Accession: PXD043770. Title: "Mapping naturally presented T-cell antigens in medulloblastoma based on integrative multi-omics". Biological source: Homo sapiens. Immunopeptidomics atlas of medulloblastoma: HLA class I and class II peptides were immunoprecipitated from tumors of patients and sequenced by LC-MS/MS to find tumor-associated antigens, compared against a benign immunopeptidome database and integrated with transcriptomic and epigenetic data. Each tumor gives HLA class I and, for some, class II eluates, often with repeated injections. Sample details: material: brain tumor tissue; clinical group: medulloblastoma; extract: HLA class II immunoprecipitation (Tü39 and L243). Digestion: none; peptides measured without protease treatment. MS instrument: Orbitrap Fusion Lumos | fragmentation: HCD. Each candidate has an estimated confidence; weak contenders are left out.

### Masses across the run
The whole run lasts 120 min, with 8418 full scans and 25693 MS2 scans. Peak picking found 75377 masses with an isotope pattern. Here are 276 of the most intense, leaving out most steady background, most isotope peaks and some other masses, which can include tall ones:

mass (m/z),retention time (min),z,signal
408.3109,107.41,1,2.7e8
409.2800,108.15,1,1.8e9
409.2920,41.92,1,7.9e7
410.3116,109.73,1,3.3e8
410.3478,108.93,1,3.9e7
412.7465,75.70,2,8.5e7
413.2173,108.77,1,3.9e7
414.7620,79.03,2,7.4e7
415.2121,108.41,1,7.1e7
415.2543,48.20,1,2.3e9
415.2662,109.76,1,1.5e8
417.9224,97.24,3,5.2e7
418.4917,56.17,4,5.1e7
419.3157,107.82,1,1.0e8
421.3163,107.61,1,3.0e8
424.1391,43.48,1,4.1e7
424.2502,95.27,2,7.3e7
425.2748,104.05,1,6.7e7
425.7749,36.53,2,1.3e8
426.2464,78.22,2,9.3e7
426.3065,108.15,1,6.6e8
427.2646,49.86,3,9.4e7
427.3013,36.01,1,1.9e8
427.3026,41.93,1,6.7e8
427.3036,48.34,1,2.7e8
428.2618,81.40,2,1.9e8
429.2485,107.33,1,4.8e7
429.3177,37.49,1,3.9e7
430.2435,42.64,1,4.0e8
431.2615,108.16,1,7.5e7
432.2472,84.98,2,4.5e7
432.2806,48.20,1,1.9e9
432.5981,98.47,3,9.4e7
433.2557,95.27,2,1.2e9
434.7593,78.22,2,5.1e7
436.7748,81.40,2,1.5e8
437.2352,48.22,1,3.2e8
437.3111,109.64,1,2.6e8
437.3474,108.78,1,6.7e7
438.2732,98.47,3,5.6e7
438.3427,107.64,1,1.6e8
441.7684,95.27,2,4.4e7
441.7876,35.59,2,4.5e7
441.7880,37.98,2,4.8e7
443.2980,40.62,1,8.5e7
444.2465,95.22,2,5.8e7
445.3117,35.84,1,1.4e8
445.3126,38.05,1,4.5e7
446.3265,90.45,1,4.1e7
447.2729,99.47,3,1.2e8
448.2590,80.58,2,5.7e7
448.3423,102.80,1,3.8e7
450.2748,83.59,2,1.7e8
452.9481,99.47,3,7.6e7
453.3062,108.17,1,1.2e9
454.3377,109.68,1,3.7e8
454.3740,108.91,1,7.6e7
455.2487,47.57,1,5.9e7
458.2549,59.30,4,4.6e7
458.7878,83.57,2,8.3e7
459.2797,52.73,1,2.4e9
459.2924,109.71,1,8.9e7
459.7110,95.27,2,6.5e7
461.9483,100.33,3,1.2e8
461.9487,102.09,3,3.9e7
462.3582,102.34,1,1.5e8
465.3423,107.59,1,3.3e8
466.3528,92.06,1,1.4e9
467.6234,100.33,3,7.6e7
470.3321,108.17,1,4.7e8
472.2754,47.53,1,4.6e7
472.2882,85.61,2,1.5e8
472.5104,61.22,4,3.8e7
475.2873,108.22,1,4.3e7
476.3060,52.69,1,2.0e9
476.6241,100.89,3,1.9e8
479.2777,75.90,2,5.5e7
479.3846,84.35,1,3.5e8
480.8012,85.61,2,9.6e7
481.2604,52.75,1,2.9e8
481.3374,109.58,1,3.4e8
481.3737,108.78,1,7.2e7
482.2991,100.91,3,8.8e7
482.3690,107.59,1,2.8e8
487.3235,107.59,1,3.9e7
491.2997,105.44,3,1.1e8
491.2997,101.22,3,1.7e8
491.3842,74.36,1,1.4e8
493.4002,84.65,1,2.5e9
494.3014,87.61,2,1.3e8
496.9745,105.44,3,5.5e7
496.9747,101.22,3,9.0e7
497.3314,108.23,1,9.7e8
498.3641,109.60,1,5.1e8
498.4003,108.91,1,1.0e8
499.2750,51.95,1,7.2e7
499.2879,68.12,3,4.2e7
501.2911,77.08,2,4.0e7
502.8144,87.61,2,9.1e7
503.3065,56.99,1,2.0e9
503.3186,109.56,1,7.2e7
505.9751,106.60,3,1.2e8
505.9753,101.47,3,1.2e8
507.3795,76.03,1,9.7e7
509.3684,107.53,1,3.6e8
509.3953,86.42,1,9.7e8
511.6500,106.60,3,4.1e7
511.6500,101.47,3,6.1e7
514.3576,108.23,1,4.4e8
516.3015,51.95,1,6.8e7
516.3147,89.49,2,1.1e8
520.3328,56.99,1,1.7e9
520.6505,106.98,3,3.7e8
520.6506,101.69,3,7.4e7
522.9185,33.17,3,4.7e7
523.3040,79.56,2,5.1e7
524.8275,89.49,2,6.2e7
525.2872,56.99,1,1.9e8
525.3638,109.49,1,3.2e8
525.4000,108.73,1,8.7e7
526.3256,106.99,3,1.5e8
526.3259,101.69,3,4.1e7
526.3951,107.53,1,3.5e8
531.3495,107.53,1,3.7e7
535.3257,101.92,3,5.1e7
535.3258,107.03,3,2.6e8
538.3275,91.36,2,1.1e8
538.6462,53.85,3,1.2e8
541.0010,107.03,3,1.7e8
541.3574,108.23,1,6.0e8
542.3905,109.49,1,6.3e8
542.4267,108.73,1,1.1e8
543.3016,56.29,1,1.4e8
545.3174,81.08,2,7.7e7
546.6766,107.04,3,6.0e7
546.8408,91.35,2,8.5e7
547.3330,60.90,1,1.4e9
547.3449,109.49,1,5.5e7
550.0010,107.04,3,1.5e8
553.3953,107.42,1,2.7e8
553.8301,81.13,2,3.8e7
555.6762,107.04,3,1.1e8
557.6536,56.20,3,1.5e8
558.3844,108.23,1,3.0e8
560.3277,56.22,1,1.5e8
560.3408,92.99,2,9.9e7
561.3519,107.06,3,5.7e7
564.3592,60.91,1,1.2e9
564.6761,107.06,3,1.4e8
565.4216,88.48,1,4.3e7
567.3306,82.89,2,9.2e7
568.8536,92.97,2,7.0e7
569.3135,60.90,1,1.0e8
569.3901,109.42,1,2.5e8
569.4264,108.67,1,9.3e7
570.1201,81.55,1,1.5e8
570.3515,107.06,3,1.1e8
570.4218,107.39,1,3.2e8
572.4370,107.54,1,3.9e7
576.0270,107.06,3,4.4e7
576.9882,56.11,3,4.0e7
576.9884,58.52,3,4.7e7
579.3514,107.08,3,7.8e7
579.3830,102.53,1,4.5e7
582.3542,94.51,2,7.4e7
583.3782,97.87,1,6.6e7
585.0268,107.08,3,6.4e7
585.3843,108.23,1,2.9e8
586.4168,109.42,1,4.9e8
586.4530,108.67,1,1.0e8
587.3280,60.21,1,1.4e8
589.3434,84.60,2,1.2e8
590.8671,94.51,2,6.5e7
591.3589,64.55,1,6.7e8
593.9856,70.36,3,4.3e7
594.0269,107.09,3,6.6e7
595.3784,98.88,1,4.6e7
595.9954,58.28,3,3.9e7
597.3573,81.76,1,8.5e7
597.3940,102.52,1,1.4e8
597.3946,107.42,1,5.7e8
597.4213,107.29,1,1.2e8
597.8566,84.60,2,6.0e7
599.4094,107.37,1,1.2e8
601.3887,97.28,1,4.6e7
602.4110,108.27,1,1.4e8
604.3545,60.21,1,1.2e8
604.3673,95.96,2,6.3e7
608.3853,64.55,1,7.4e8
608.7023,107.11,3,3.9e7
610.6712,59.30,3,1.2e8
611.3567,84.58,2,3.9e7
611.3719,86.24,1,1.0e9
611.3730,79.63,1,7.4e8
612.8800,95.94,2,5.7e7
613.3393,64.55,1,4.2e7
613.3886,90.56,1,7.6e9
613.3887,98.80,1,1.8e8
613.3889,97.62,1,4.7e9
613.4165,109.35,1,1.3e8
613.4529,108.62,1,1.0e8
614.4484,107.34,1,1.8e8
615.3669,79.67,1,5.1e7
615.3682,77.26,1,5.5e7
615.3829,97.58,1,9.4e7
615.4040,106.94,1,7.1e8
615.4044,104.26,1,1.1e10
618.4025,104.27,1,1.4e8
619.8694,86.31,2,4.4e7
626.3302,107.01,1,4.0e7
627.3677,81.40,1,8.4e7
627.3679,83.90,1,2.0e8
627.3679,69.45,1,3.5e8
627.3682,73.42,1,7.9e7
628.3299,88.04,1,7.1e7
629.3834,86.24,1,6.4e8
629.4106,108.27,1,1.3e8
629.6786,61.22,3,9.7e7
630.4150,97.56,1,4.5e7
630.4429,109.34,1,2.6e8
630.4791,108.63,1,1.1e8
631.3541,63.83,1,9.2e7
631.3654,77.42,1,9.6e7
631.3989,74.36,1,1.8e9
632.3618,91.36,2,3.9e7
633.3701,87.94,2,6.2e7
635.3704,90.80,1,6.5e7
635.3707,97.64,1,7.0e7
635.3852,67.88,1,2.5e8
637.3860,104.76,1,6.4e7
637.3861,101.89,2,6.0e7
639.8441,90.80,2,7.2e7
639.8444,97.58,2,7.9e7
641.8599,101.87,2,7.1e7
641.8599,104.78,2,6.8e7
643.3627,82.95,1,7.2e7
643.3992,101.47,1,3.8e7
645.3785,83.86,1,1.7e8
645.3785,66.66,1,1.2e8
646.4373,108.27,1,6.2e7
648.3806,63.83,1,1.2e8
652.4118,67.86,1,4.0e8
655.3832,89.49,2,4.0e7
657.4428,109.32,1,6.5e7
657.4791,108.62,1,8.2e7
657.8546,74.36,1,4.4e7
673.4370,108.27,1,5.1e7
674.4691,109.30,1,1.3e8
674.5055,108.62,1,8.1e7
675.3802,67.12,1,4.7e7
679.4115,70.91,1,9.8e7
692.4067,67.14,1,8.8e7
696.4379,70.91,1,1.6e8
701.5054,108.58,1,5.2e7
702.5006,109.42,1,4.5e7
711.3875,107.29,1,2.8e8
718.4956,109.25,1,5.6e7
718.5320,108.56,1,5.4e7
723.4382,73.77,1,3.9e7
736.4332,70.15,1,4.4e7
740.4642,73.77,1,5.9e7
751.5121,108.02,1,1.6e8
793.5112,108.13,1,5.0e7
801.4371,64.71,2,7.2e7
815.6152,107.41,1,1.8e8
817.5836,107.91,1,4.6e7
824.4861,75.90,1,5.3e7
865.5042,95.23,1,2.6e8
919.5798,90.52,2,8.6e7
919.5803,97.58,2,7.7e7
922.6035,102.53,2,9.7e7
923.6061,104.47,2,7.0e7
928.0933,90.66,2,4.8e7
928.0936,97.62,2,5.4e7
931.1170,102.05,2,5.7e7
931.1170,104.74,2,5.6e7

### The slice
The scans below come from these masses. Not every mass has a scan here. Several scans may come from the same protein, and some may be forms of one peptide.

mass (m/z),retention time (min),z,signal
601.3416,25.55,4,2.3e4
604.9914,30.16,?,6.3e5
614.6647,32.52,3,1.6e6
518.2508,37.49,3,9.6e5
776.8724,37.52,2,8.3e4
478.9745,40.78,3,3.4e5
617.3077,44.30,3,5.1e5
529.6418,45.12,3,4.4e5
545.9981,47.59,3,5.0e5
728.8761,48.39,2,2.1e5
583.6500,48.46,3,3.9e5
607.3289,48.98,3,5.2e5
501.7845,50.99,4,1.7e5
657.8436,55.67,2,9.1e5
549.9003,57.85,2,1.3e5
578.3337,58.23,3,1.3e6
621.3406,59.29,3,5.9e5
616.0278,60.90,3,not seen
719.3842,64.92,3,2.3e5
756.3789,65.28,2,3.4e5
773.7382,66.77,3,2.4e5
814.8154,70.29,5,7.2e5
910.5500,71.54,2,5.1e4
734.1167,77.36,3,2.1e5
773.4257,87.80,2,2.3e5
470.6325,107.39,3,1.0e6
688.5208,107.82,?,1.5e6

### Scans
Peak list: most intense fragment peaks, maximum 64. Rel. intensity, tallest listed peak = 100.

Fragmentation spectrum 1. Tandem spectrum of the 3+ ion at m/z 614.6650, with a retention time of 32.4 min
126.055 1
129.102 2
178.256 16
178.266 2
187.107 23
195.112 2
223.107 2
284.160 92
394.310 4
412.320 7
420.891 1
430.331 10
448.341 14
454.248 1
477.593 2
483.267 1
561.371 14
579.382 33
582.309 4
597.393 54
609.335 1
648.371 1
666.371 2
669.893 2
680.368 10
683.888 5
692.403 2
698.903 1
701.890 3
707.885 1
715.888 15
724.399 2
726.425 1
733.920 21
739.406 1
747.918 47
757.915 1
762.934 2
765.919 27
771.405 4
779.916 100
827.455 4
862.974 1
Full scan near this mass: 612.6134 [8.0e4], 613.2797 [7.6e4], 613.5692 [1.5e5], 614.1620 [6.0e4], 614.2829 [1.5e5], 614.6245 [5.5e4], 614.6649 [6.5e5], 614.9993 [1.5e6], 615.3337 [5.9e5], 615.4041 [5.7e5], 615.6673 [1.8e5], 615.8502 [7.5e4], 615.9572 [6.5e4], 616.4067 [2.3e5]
Leading candidate: APQM(ox)RAAPRPAPVAQPPA
Estimated probability: 90%
From: Coiled-coil-helix-coiled-coil-helix domain-containing protein 2 (CHCHD2, Q9Y6H1) (or a close relative)
Fragment assignments:
187.107  y2
195.112  PP internal
284.160  y3
582.309  b11++
680.368  b13++
715.888  b14++
771.405  b15-NH3++
779.916  b15++

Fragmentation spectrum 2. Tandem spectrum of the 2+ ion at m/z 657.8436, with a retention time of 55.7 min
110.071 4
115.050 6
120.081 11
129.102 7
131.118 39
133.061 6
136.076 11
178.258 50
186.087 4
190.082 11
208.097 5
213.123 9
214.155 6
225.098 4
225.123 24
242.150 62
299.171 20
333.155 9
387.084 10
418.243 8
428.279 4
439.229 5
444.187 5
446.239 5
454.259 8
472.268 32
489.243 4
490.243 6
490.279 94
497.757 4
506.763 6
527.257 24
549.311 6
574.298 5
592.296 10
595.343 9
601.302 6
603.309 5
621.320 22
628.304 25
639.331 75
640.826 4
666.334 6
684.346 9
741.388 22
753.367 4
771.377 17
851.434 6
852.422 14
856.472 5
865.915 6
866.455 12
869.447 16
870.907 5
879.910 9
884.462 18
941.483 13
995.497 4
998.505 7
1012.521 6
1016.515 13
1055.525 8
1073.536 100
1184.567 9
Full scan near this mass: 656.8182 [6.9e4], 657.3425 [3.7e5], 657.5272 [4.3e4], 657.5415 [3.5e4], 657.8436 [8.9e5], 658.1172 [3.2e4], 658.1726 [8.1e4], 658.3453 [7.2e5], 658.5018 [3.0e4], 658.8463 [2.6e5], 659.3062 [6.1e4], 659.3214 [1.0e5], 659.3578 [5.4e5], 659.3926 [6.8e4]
Leading candidate: LQGFQLTHSLGGG
Estimated probability: 99%
From: Tubulin beta-2B chain (TUBB2B, Q9BVA1) (or a close relative)
Fragment assignments:
110.071  imm. H
115.050  y2-H2O
120.081  imm. F
133.061  y2
186.087  QG internal
190.082  y3
214.155  a2
225.098  HS internal
225.123  b2-NH3
242.150  b2
299.171  b3
333.155  QGF internal
418.243  a4
439.229  LTHS internal
446.239  b4
497.757  b9-H2O++
506.763  b9++
527.257  y6
574.298  b5
592.296  y12-H2O++
601.302  y12++
628.304  y7
741.388  y8
851.434  y9-H2O
852.422  y9-NH3
869.447  y9
995.497  b9-NH3
998.505  y10-H2O
1012.521  b9
1016.515  y10
1055.525  y11-H2O
1073.536  y11
1184.567  y12-NH3

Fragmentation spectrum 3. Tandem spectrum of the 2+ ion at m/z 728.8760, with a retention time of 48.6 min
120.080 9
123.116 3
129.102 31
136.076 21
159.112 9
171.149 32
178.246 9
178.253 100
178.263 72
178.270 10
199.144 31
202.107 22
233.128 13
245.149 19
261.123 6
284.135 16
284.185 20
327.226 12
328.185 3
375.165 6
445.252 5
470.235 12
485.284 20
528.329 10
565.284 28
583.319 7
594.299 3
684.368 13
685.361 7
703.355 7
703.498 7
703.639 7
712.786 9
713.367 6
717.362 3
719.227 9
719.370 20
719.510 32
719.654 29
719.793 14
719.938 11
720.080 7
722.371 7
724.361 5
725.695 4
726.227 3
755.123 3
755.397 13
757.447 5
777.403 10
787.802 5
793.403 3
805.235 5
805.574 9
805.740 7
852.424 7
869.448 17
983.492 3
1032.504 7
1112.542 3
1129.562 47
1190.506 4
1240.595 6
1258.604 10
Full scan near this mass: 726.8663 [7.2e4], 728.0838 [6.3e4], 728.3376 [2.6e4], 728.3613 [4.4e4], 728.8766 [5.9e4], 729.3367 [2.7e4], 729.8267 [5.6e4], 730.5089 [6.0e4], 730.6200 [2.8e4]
Leading candidate: VVEPYNATLSVHQ
Estimated probability: 99%
From: Tubulin beta-2B chain (TUBB2B, Q9BVA1) (or a close relative)
Fragment assignments:
136.076  imm. Y
171.149  a2
199.144  b2
284.135  y2
328.185  b3
375.165  PYN internal
470.235  y4
565.284  y10++
583.319  y5
684.368  y6
755.397  y7
852.424  y8-NH3
869.448  y8
1032.504  y9
1112.542  y10-NH3
1129.562  y10
1240.595  y11-H2O
1258.604  y11

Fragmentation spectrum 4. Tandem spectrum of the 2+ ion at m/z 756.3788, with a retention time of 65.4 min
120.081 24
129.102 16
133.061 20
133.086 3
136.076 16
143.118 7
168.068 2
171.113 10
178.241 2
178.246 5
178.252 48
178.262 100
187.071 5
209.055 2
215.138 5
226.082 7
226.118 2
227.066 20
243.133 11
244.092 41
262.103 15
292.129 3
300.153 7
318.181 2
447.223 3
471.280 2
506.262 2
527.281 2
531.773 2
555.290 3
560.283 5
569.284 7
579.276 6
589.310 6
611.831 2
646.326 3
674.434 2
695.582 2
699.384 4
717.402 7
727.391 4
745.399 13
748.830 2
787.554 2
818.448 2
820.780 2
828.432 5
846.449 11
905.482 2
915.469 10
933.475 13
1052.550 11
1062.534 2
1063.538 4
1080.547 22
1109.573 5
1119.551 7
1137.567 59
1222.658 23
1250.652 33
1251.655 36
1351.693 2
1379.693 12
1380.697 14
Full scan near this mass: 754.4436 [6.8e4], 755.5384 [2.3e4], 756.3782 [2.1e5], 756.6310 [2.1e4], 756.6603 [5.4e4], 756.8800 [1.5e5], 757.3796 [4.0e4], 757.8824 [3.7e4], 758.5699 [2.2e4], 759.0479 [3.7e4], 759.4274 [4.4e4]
Leading candidate: EGVFRGVTSFGLEN
Estimated probability: 99%
From: Granzyme A (GZMA, P12544)
Fragment assignments:
120.081  imm. F
133.061  y1
143.118  GL-CO internal
171.113  GL internal
187.071  b2
215.138  LE-CO internal
243.133  LE internal
244.092  y2-H2O
262.103  y2
292.129  SFG internal
300.153  GLE internal
318.181  FGL internal
447.223  FGLE internal
531.773  b10-H2O++
560.283  b11-H2O++
569.284  b11++
579.276  y5
589.310  b5
646.326  b6
717.402  a7
727.391  b7-H2O
745.399  b7
818.448  a8
828.432  b8-H2O
846.449  b8
905.482  a9
915.469  b9-H2O
933.475  b9
1052.550  a10
1062.534  b10-H2O
1080.547  b10
1109.573  a11
1119.551  b11-H2O
1137.567  b11
1222.658  a12
1250.652  b12
1251.655  b12 13C
1351.693  a13
1379.693  b13
1380.697  b13 13C

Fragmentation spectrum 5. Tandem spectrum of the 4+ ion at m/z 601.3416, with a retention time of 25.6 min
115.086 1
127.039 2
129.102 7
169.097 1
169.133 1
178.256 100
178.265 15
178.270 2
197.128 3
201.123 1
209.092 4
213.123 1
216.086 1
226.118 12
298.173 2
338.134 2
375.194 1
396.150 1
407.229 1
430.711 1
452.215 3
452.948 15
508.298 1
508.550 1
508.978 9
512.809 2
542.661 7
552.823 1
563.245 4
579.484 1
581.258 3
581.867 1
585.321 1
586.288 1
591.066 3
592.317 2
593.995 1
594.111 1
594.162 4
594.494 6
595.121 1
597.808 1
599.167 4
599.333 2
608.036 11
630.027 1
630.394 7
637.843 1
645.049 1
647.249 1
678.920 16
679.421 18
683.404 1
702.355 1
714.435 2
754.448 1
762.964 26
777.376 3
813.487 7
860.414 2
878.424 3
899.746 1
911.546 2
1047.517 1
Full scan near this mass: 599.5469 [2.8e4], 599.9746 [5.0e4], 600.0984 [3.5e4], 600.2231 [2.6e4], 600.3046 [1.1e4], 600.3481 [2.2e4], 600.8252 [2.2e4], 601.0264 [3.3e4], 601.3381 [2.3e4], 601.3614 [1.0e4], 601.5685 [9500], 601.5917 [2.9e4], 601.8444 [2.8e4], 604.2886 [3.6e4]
Leading candidate: EPEPQPVTPAPPPAKKRRGRPP
Estimated probability: 90%
From: Transcriptional repressor CTCF (CTCF, P49711)
Fragment assignments:
209.092  b2-H2O
213.123  y2
298.173  PVT internal
338.134  b3-H2O
452.215  PEPQ internal
452.948  y12+++
508.978  y14+++
542.661  y15+++
563.245  b5-H2O
581.258  b5
581.867  y10++
608.036  y17+++
630.394  y11++
678.920  y12++
679.421  y12++ 13C
714.435  y13++
754.448  y14-NH3++
762.964  y14++
777.376  b7
813.487  y15++
860.414  b8-H2O
878.424  b8
911.546  y17++

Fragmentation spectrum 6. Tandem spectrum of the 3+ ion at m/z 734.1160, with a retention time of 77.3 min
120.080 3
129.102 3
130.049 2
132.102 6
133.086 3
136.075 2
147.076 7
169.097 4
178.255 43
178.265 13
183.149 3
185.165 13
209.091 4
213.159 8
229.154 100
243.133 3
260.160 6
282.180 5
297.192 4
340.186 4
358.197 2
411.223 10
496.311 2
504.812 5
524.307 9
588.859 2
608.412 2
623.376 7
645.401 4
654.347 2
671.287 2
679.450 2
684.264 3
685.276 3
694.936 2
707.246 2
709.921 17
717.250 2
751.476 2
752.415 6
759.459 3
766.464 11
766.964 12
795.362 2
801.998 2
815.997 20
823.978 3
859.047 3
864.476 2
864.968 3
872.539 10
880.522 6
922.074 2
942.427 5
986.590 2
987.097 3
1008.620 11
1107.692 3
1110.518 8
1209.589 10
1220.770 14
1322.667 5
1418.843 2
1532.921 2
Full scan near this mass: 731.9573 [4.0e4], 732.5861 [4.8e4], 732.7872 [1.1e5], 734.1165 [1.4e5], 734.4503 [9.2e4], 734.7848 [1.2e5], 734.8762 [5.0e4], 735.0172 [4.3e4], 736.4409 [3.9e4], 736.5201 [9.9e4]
Leading candidate: LVPAKVASKNVIPALELVEPI
Estimated probability: 98%
From: Prosaposin (PSAP, P07602)
Fragment assignments:
132.102  y1
169.097  PA internal
185.165  a2
213.159  b2
229.154  y2
243.133  LE internal
282.180  IPA internal
297.192  PAK internal
340.186  y3-H2O
358.197  y3
411.223  PALE internal
504.812  b10++
524.307  PALEL internal
608.412  b6
623.376  PALELV internal
679.450  b7
694.936  b14++
751.476  b15++
815.997  b16++
872.539  b17++
922.074  b18++
986.590  b19++
987.097  b19++ 13C
1008.620  b10
1107.692  b11
1220.770  b12

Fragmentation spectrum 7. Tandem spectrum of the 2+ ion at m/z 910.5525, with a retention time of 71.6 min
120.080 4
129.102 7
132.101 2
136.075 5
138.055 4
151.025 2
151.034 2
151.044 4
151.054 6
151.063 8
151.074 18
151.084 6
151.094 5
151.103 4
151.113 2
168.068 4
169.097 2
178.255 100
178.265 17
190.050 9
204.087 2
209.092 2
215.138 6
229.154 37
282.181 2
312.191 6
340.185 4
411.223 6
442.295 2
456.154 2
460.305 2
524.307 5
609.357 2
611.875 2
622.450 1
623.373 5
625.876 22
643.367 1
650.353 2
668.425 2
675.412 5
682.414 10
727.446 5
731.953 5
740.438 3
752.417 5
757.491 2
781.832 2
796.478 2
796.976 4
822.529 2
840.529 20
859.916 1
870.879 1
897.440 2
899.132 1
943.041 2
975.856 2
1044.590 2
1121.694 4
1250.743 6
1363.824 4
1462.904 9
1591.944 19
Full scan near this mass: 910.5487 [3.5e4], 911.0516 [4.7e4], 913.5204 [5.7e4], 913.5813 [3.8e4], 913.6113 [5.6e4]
Relative to scan 6, the neutral mass is about 380.24 Da lighter. The peaks in common include scan 6's y1 and y2. Shifted by that mass, divided by the ion's charge: scan 6's b11 to 727.446 (b7 here), b12 to 840.529 (b8 here), b16++ to 625.876 (b12++ here), b17++ to 682.414 (b13++ here), b18++ to 731.953 (b14++ here).
Leading candidate: KVASKNVIPALELVEPI
Estimated probability: 99%
From: Prosaposin (PSAP, P07602)
Fragment assignments:
132.101  y1
229.154  y2
282.181  b3-NH3
340.185  y3-H2O
411.223  PALE internal
524.307  PALEL internal
623.373  PALELV internal
625.876  b12++
682.414  b13++
727.446  b7
731.953  b14++
796.478  b15++
796.976  y15++
822.529  b8-H2O
840.529  b8
1121.694  b11
1250.743  b12
1363.824  b13
1462.904  b14
1591.944  b15

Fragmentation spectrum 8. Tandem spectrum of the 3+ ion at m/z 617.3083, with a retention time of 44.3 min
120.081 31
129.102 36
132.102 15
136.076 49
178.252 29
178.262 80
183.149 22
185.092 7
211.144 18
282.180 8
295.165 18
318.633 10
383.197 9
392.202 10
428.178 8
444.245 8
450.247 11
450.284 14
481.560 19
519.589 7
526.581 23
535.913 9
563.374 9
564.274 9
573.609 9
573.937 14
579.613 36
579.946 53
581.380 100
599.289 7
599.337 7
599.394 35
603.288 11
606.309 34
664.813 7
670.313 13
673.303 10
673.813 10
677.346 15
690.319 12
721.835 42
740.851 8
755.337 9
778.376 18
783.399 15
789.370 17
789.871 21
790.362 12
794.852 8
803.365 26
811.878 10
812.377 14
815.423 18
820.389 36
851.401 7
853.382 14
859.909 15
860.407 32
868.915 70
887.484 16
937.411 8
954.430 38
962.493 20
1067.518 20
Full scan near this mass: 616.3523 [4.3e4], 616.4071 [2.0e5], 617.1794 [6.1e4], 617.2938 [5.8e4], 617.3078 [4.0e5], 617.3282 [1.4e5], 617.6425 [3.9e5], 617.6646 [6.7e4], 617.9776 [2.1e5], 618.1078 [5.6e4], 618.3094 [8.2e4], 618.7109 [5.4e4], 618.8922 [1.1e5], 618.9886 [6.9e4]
Leading candidate: IPSENNKLTYSHGNYL
Estimated probability: 99%
From: Vesicle-associated membrane protein 7 (VAMP7, P51809)
Fragment assignments:
132.102  y1
136.076  imm. Y
183.149  a2
211.144  b2
295.165  y2
383.197  b7-H2O++
392.202  b7++
428.178  PSEN internal
579.613  y15+++
579.946  y15+++ 13C
603.288  y5
670.313  PSENNK internal
690.319  y6
778.376  b14++
783.399  b7
811.878  y14-NH3++
812.377  y14-NH3++ 13C
820.389  y14++
851.401  b15-NH3++
853.382  y7
859.909  b15++
860.407  y15-NH3++
868.915  y15++
937.411  y8-NH3
954.430  y8
1067.518  y9

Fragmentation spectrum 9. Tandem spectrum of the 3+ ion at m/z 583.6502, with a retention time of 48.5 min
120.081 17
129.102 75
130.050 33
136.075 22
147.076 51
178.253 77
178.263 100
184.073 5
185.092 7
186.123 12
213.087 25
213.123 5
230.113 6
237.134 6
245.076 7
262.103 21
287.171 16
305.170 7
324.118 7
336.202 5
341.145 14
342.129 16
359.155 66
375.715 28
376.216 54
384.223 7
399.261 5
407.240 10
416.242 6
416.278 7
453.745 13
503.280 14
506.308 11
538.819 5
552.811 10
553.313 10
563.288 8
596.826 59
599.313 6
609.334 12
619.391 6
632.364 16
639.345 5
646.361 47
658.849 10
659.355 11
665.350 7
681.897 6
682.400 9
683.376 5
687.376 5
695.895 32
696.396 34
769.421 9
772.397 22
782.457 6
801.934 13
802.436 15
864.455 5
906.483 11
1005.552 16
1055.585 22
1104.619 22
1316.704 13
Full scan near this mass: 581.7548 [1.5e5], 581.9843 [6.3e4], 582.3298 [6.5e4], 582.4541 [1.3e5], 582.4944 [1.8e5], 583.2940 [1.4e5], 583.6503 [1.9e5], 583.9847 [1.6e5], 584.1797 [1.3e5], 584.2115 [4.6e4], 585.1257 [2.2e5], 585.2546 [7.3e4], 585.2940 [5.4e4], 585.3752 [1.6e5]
Leading candidate: TGKPPQYIAVHVVPDQ
Estimated probability: 99%
From: Macrophage migration inhibitory factor (MIF, P14174)
Fragment assignments:
130.050  y1-NH3
136.075  imm. Y
147.076  y1
245.076  y2-NH3
262.103  y2
287.171  b3
305.170  b6++
336.202  VHV internal
341.145  y3-H2O
342.129  y3-NH3
359.155  y3
384.223  b4
407.240  AVHV internal
596.826  b11++
609.334  b6
646.361  b12++
687.376  b13-NH3++
695.895  b13++
696.396  b13++ 13C
772.397  b7
801.934  b15++
802.436  b15++ 13C
864.455  y8
1055.585  b10

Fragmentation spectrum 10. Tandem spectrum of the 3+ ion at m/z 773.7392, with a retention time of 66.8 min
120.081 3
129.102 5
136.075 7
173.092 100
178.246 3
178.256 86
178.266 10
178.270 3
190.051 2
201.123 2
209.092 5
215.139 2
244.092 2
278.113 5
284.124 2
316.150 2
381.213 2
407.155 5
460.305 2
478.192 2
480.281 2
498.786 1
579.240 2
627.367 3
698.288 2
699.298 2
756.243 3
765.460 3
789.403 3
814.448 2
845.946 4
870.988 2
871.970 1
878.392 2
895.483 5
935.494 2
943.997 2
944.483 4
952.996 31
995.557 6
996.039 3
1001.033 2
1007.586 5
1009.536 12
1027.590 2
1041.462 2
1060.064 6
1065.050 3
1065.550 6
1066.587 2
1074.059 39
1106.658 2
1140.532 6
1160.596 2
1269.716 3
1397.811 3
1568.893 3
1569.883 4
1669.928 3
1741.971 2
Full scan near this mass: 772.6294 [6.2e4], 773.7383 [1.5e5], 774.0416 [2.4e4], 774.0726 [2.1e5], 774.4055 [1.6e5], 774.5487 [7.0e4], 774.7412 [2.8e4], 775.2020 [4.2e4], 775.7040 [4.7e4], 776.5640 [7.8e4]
Leading candidate: YNEATGNKYVPRAILVDLEPG
Estimated probability: 99%
From: Tubulin beta-2B chain (TUBB2B, Q9BVA1)
Fragment assignments:
136.075  imm. Y
173.092  y2
244.092  NE internal
278.113  b2
284.124  y3-H2O
407.155  b3
478.192  b4
579.240  b5
789.403  b14++
845.946  b15++
870.988  y16++
878.392  b8
895.483  b16++
943.997  b17-H2O++
944.483  b17-NH3++
952.996  b17++
1001.033  b18-NH3++
1009.536  b18++
1041.462  b9
1065.050  b19-H2O++
1065.550  b19-NH3++
1074.059  b19++
1140.532  b10
1569.883  y14

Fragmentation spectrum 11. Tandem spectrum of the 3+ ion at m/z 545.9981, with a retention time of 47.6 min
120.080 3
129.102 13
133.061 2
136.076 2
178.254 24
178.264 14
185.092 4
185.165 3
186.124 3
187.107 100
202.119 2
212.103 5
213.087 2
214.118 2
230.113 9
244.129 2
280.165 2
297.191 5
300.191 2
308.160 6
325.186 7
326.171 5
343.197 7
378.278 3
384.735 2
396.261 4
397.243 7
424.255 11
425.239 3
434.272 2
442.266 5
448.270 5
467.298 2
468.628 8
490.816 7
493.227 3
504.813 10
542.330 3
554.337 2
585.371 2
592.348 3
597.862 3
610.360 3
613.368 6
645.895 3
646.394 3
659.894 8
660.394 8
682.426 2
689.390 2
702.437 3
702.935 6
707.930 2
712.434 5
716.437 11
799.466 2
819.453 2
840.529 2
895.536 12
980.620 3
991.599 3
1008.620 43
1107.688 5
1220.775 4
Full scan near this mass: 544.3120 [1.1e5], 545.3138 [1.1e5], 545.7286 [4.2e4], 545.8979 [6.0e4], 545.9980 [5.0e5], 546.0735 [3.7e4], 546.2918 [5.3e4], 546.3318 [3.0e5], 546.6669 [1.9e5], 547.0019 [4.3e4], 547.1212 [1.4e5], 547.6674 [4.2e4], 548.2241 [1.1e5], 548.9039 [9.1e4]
Leading candidate: QTLVPAKVASKNVIPA
Estimated probability: 90%
From: Prosaposin (PSAP, P07602)
Fragment assignments:
186.124  NV-CO internal
187.107  y2
202.119  a2
212.103  b2-H2O
213.087  b2-NH3
214.118  NV internal
230.113  b2
297.191  PAK internal
300.191  y3
325.186  b3-H2O
326.171  b3-NH3
343.197  b3
396.261  VPAK internal
424.255  b4-H2O
425.239  b4-NH3
442.266  b4
467.298  PAKVA internal
504.813  y10-H2O++
592.348  b6-H2O
597.862  y12++
610.360  b6
659.894  b13-H2O++
660.394  b13-H2O++ 13C
716.437  b14-H2O++
799.466  y8
1008.620  y10-H2O

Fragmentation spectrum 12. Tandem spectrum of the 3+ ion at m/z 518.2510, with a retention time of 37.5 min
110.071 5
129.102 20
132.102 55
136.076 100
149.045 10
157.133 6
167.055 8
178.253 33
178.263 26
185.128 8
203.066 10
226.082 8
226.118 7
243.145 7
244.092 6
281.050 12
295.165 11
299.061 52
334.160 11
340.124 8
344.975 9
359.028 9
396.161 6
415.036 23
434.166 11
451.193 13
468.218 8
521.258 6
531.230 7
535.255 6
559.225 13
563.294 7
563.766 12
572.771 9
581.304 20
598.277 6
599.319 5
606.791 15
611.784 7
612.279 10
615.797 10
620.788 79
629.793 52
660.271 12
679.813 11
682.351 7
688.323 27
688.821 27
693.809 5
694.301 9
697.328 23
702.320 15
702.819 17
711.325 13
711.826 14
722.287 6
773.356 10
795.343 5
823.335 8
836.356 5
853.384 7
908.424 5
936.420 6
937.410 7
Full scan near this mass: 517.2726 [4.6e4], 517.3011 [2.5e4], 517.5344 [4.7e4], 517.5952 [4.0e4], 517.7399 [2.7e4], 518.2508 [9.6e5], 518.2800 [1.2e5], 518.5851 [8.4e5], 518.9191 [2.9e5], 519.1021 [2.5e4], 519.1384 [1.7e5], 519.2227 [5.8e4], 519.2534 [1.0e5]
Relative to scan 8, this peptide measures about 297.17 Da lighter. Recurring here: that scan's y1, y2 and y7. Shifted by that mass, divided by the ion's charge: scan 8's b14++ to 629.793 (b11++ here), b15++ to 711.325 (b12++ here).
Leading candidate: ENNKLTYSHGNYL
Estimated probability: 99%
From: Vesicle-associated membrane protein 7 (VAMP7, P51809)
Fragment assignments:
110.071  imm. H
132.102  y1
136.076  imm. Y
226.082  b2-H2O
243.145  NK internal
244.092  b2
295.165  y2
340.124  b3-H2O
396.161  SHGN internal
468.218  b4-H2O
535.255  b9-H2O++
563.766  b10-H2O++
572.771  b10++
581.304  b5-H2O
599.319  b5
620.788  b11-H2O++
629.793  b11++
682.351  b6-H2O
702.320  b12-H2O++
702.819  b12-H2O++ 13C
711.325  b12++
711.826  b12++ 13C
836.356  y7-NH3
853.384  y7
936.420  y8-H2O
937.410  y8-NH3

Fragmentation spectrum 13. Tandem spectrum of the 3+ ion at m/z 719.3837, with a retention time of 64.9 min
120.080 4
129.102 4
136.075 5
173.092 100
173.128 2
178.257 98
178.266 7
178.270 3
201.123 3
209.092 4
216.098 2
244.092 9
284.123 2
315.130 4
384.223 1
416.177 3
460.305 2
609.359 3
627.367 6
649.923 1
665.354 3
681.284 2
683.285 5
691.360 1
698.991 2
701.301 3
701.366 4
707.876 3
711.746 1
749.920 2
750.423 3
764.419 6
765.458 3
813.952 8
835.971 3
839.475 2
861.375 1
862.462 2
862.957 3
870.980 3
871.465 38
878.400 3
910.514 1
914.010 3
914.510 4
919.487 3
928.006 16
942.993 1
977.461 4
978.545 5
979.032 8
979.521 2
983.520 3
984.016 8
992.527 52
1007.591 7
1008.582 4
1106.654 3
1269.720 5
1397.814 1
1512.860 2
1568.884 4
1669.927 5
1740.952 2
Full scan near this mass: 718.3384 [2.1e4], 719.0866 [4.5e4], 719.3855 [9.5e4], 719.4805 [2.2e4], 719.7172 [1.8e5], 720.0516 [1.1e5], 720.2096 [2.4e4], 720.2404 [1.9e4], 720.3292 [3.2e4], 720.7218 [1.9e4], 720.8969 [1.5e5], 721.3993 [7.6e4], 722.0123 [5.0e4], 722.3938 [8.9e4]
Against scan 10, this peptide measures about 163.07 Da lighter. The peaks in common include that scan's y2 and y16++. Shifted by that mass: that scan's b3 to 244.092 (b2 here), b4 to 315.130 (b3 here), b5 to 416.177 (b4 here), b9 to 878.400 (b8 here), b10 to 977.461 (b9 here).
Leading candidate: NEATGNKYVPRAILVDLEPG
Estimated probability: 99%
From: Tubulin beta-2B chain (TUBB2B, Q9BVA1)
Fragment assignments:
136.075  imm. Y
173.092  y2
216.098  a2
244.092  b2
284.123  y3-H2O
315.130  b3
416.177  b4
707.876  b13++
764.419  b14++
813.952  b15++
861.375  b8-NH3
862.462  b16-H2O++
862.957  b16-NH3++
870.980  y16++
871.465  b16++
878.400  b8
919.487  b17-NH3++
928.006  b17++
977.461  b9
983.520  b18-H2O++
984.016  b18-NH3++
992.527  b18++
1740.952  y16

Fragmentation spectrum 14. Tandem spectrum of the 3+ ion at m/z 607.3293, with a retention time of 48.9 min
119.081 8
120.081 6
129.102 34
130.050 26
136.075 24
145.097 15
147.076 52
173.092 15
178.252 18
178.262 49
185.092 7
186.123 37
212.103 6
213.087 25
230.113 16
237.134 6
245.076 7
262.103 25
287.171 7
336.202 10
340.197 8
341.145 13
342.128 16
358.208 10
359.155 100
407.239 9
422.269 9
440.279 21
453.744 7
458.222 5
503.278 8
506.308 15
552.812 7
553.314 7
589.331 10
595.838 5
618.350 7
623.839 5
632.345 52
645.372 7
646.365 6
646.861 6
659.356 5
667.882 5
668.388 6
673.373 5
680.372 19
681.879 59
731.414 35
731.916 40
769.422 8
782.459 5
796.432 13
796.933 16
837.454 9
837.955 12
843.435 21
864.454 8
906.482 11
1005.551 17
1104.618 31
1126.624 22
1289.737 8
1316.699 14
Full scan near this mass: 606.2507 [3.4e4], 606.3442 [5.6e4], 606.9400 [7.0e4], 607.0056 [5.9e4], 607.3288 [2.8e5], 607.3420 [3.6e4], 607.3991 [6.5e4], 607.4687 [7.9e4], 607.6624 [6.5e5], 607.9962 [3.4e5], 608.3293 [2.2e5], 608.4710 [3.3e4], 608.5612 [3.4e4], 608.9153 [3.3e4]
Compared with scan 9, this peptide measures about 71.04 Da heavier. Recurring here: scan 9's y1, y2, y3 and y8. Moved by the same mass, divided by the ion's charge: scan 9's b3 to 358.208 (b4 here), b6 to 680.372 (b7 here), b7 to 843.435 (b8 here), b10 to 1126.624 (b11 here), b11++ to 632.345 (b12++ here).
Leading candidate: ATGKPPQYIAVHVVPDQ
Estimated probability: 99%
From: Macrophage migration inhibitory factor (MIF, P14174)
Fragment assignments:
130.050  y1-NH3
136.075  imm. Y
145.097  a2
147.076  y1
173.092  b2
185.092  PD-CO internal
186.123  GK internal
212.103  b3-H2O
213.087  PD internal
230.113  b3
237.134  VH internal
245.076  y2-NH3
262.103  y2
287.171  TGK internal
336.202  VHV internal
340.197  b4-H2O
341.145  y3-H2O
342.128  y3-NH3
358.208  b4
359.155  y3
407.239  AVHV internal
458.222  y4
632.345  b12++
673.373  b13-NH3++
680.372  b7
681.879  b13++
731.414  b14++
731.916  b14++ 13C
837.454  b16++
837.955  b16++ 13C
843.435  b8
864.454  y8
1126.624  b11

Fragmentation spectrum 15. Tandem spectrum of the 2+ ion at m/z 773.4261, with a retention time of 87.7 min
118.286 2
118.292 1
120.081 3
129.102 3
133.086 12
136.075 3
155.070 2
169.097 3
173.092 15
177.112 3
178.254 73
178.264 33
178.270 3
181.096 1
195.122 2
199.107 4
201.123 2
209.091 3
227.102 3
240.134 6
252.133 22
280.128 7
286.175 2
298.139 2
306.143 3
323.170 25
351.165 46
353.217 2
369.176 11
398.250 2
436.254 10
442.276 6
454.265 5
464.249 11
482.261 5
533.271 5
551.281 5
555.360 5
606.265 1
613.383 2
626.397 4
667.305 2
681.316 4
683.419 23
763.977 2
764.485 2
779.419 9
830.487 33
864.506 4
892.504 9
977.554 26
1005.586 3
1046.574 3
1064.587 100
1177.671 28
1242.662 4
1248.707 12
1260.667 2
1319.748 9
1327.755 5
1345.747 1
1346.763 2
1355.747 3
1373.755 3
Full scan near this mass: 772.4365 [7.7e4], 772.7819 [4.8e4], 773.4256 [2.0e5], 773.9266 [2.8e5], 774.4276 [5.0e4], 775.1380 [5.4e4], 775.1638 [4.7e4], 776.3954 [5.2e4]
Leading candidate: EPAAISFFGALRIPG
Estimated probability: 99%
From: Glucose-6-phosphate exchanger SLC37A2 (SLC37A2, Q8TED4)
Fragment assignments:
120.081  imm. F
169.097  PA internal
173.092  y2
199.107  a2
201.123  IS internal
209.091  b2-H2O
227.102  b2
240.134  PAA internal
280.128  b3-H2O
286.175  y3
298.139  b3
351.165  b4-H2O
353.217  PAAI internal
369.176  b4
398.250  GALR internal
442.276  y4
454.265  a5
464.249  b5-H2O
482.261  b5
551.281  b6-H2O
555.360  y5
626.397  y6
683.419  y7
830.487  y8
977.554  y9
1046.574  y10-H2O
1064.587  y10
1177.671  y11
1242.662  b12-H2O
1248.707  y12
1260.667  b12
1319.748  y13
1355.747  b13-H2O
1373.755  b13

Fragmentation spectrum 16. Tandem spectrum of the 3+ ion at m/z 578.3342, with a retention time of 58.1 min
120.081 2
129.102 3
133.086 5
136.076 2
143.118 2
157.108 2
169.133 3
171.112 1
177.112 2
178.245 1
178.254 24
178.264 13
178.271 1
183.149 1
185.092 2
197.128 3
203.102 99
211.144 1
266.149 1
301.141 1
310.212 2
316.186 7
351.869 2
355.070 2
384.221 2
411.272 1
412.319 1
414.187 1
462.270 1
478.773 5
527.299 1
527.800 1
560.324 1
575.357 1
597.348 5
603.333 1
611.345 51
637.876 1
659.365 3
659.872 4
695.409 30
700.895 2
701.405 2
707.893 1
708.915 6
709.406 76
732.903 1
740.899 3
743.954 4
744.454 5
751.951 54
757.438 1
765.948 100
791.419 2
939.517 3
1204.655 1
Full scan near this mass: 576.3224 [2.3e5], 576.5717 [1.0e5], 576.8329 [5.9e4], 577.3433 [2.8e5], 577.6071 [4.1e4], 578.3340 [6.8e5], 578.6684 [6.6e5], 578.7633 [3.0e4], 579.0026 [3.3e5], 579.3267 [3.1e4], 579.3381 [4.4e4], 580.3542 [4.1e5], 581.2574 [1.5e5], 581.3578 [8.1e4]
Leading candidate: RQSPRAFIPPAPVLPS
Estimated probability: 90%
From: Spondin-2 (SPON2, Q9BUD6)
Fragment assignments:
120.081  imm. F
169.133  PV-CO internal
183.149  IP-CO internal
185.092  y2-H2O
197.128  PV internal
203.102  y2
211.144  IP internal
266.149  PPA internal
310.212  PVL internal
316.186  y3
462.270  PPAPV internal
478.773  b8++
527.299  b9++
527.800  b9++ 13C
575.357  PPAPVL internal
611.345  b11++
659.872  b12++
700.895  b13-NH3++
709.406  b13++
757.438  b14-NH3++
765.948  b14++
939.517  b8-NH3
1204.655  b11-NH3

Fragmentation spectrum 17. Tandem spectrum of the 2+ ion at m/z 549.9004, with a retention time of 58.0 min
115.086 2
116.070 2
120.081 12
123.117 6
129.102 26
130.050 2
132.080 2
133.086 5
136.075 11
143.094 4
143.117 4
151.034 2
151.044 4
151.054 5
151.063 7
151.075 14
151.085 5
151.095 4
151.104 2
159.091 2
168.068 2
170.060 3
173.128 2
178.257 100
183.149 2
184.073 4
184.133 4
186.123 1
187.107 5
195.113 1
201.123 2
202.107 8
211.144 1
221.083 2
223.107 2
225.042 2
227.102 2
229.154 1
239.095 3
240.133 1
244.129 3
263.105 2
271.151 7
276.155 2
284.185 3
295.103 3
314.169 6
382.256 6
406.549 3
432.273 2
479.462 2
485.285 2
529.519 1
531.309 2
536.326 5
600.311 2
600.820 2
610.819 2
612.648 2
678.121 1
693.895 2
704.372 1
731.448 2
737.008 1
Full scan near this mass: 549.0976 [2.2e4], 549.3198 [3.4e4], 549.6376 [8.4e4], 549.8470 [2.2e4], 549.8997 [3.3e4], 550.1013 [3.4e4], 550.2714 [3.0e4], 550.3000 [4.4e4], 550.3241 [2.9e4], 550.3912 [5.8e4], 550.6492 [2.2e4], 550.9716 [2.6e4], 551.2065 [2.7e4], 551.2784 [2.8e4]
Leading candidate: not identified

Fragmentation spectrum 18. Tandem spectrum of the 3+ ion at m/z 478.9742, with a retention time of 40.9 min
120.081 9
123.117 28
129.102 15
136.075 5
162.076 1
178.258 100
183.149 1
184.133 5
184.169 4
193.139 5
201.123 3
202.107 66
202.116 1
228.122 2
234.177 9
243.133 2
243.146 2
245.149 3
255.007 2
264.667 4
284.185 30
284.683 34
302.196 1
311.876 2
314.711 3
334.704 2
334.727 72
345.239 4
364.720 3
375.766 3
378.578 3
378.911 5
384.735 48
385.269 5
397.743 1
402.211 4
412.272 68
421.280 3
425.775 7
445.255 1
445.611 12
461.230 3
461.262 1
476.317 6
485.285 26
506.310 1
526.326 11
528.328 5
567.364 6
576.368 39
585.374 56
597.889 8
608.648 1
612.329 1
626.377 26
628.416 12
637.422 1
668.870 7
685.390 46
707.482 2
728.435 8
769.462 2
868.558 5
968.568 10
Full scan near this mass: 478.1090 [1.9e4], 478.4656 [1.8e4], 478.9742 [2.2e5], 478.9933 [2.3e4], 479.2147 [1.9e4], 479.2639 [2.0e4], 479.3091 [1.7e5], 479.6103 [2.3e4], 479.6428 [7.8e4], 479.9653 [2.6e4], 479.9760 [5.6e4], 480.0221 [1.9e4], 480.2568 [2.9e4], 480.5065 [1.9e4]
Leading candidate: no peptide assigned

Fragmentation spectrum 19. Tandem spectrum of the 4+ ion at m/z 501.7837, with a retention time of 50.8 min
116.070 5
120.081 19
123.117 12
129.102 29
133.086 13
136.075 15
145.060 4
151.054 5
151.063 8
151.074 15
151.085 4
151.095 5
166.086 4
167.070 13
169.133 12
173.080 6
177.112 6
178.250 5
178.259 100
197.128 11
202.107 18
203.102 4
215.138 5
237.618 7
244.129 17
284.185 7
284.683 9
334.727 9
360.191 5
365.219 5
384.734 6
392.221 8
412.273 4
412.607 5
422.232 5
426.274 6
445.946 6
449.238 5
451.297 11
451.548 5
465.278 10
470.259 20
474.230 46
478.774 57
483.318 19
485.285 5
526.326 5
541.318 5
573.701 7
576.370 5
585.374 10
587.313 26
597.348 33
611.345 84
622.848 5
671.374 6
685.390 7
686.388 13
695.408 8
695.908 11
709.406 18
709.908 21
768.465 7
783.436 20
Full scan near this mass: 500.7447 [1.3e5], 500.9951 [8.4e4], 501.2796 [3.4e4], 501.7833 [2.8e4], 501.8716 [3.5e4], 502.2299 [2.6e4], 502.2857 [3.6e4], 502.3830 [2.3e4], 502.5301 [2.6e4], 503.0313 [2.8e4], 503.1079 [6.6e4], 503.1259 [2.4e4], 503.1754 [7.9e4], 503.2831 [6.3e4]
Against scan 16, the neutral mass is about 271.12 Da heavier. The peaks in common include that scan's b8++, b11++ and b13++. Shifted by that mass: scan 16's y2 to 474.230 (y4 here), y3 to 587.313 (y5 here).
Leading candidate: RQSPRAFIPPAPVLPSRD
Estimated probability: 90%
From: Spondin-2 (SPON2, Q9BUD6)
Fragment assignments:
120.081  imm. F
237.618  y4++
365.219  PAPV internal
392.221  y7++
422.232  b7++
470.259  b8-NH3++
474.230  y4
478.774  b8++
587.313  y5
611.345  b11++
686.388  y6
709.406  b13++
709.908  b13++ 13C
783.436  y7

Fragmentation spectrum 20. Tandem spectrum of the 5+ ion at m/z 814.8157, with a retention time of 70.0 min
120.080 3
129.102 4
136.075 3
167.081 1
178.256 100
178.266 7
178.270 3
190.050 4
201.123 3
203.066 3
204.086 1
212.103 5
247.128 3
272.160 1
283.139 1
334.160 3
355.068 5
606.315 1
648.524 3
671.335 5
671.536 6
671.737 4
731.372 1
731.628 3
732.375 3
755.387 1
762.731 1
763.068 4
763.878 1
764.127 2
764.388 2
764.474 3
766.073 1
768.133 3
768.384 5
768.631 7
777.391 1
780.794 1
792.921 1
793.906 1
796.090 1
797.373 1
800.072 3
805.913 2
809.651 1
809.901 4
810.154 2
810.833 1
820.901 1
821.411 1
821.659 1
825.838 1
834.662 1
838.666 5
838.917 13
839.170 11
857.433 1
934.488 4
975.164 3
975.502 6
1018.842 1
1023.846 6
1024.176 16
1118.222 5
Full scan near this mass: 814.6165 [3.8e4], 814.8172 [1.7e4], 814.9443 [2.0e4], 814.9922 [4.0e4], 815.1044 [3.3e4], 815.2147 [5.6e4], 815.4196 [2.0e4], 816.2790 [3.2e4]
Leading candidate: no confident match

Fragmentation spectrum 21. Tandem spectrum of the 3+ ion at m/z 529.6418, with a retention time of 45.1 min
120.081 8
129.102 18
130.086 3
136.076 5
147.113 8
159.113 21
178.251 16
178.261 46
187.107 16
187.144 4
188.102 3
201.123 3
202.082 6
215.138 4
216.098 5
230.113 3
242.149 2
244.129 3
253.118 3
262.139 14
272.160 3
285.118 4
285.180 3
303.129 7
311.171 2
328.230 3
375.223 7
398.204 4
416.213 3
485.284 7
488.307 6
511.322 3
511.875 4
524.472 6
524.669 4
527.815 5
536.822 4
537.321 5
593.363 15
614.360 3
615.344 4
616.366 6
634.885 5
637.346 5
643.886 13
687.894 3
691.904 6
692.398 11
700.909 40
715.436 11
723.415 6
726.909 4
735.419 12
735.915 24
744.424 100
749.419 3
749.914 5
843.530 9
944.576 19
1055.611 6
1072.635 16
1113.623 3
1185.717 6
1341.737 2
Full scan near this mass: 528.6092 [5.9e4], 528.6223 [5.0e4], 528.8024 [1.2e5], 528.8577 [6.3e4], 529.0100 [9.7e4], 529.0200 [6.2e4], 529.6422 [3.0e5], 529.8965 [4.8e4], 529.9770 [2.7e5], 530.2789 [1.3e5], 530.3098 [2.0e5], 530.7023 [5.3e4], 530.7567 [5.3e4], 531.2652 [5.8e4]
Leading candidate: VSNTLQTKVQLLDK
Estimated probability: 99%
From: EMILIN-3 (EMILIN3, Q9NT22)
Fragment assignments:
129.102  y1-H2O
130.086  y1-NH3
147.113  y1
159.113  a2
187.107  b2
187.144  TL-CO internal
188.102  NT-CO internal
202.082  SN internal
215.138  TL internal
216.098  NT internal
230.113  QT internal
242.149  LQ internal
244.129  y2-H2O
262.139  y2
285.118  SNT-H2O internal
303.129  SNT internal
375.223  y3
416.213  SNTL internal
488.307  y4
527.815  y9-H2O++
536.822  y9++
537.321  y9++ 13C
593.363  y10++
616.366  y5
634.885  y11-H2O++
643.886  y11++
691.904  y12-H2O++
692.398  y12-NH3++
700.909  y12++
715.436  y6
735.419  y13-H2O++
735.915  y13-NH3++
744.424  y13++
843.530  y7
944.576  y8
1055.611  y9-NH3
1072.635  y9
1185.717  y10

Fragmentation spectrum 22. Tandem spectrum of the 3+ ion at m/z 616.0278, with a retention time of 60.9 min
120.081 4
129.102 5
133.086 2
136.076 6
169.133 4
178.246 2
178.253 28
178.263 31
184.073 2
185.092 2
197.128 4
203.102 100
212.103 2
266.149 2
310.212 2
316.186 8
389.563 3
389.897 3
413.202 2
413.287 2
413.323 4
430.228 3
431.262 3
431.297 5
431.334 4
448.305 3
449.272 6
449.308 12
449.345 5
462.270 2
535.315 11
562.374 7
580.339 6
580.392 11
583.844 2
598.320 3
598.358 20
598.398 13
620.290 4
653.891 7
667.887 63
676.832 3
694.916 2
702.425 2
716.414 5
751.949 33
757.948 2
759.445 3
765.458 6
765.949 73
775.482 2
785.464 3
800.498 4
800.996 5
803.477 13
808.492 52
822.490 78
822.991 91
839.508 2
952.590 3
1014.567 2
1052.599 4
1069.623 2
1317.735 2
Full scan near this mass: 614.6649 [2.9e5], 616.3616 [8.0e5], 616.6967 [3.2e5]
Compared with scan 16, the neutral mass is about 113.08 Da heavier. Shared peaks include that scan's y2 and y3. Moved by the same mass, divided by the ion's charge: scan 16's b8++ to 535.315 (b9++ here), b9++ to 583.844 (b10++ here), b11++ to 667.887 (b12++ here), b12++ to 716.414 (b13++ here), b13++ to 765.949 (b14++ here).
Leading candidate: LRQSPRAFIPPAPVLPS
Estimated probability: 90%
From: Spondin-2 (SPON2, Q9BUD6)
Fragment assignments:
120.081  imm. F
169.133  PV-CO internal
185.092  y2-H2O
197.128  PV internal
203.102  y2
266.149  PPA internal
310.212  PVL internal
316.186  y3
462.270  PPAPV internal
535.315  b9++
583.844  b10++
667.887  b12++
716.414  b13++
759.445  y8-H2O
765.949  b14++
822.490  b15++
822.991  b15++ 13C
1052.599  b9-NH3
1069.623  b9
1317.735  b12-NH3

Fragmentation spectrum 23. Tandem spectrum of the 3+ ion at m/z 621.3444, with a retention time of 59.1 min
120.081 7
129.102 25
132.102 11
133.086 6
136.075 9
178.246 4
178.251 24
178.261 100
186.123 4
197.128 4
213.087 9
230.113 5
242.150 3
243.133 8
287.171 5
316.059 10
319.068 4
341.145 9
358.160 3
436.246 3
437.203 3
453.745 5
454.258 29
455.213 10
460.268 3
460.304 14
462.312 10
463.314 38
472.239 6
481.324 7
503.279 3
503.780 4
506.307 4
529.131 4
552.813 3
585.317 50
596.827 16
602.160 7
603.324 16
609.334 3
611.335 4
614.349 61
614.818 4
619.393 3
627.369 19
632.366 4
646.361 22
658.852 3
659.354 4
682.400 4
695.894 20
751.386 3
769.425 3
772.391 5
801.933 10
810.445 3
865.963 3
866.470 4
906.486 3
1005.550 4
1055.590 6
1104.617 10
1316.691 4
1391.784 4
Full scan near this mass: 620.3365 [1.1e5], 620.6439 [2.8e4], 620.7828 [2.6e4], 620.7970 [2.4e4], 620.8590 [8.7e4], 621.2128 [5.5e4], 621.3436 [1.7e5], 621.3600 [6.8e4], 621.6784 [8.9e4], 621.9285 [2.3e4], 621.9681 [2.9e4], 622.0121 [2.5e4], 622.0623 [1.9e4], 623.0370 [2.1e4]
Against scan 9, the neutral mass is about 113.08 Da heavier. The peaks in common include that scan's b3, b6, b7, b10, b11++, b12++, b13++ and b15++. Shifted by that mass: scan 9's y3 to 472.239 (y4 here).
Leading candidate: TGKPPQYIAVHVVPDQL
Estimated probability: 99%
From: Macrophage migration inhibitory factor (MIF, P14174)
Fragment assignments:
132.102  y1
136.075  imm. Y
242.150  y2-H2O
243.133  y2-NH3
287.171  b3
358.160  y3-NH3
455.213  y4-NH3
472.239  y4
596.827  b11++
609.334  b6
646.361  b12++
695.894  b13++
772.391  b7
801.933  b15++
865.963  b16++
866.470  b16++ 13C
1055.590  b10

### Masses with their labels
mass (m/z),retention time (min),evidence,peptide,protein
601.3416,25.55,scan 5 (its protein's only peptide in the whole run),EPEPQPVTPAPPPAKKRRGRPP,CTCF (rests on one peptide)
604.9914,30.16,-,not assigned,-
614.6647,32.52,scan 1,APQM(ox)RAAPRPAPVAQPPA,CHCHD2 (or a close relative)
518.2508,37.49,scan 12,ENNKLTYSHGNYL,VAMP7
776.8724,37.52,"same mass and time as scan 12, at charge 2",ENNKLTYSHGNYL,VAMP7
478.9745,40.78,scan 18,not assigned,-
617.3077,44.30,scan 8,IPSENNKLTYSHGNYL,VAMP7
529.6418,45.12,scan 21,VSNTLQTKVQLLDK,EMILIN3
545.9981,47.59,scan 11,QTLVPAKVASKNVIPA,PSAP
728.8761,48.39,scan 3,VVEPYNATLSVHQ,TUBB2B (or a close relative)
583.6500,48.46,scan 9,TGKPPQYIAVHVVPDQ,MIF
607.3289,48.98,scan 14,ATGKPPQYIAVHVVPDQ,MIF
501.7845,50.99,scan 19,RQSPRAFIPPAPVLPSRD,SPON2
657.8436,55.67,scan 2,LQGFQLTHSLGGG,TUBB2B (or a close relative)
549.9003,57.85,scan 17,not assigned,-
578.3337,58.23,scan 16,RQSPRAFIPPAPVLPS,SPON2
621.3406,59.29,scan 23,TGKPPQYIAVHVVPDQL,MIF
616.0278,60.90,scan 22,LRQSPRAFIPPAPVLPS,SPON2
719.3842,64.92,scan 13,NEATGNKYVPRAILVDLEPG,TUBB2B
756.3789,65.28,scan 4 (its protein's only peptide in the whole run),EGVFRGVTSFGLEN,GZMA (rests on one peptide)
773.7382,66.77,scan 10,YNEATGNKYVPRAILVDLEPG,TUBB2B
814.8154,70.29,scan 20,not assigned,-
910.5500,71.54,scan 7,KVASKNVIPALELVEPI,PSAP
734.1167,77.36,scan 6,LVPAKVASKNVIPALELVEPI,PSAP
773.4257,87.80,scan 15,EPAAISFFGALRIPG,SLC37A2
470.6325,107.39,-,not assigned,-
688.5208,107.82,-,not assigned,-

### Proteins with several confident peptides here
- Scans 2, 3, 10 and 13: 4 peptides of Tubulin beta-2B chain (TUBB2B, Q9BVA1). These scans cover residues 51-71, 130-142 and 179-191 of its 445 residues. 2 of the peptides could also come from a close relative.
- Scans 6, 7 and 11: 3 peptides of Prosaposin (PSAP, P07602). These scans cover residues 280-302 of its 524 residues.
- Scans 8 and 12: 2 peptides of Vesicle-associated membrane protein 7 (VAMP7, P51809). These scans cover residues 36-51 of its 220 residues.
- Scans 9, 14 and 23: 3 peptides of Macrophage migration inhibitory factor (MIF, P14174). These scans cover residues 30-47 of its 115 residues.
- Scans 16, 19 and 22: 3 peptides of Spondin-2 (SPON2, Q9BUD6). These scans cover residues 244-262 of its 331 residues.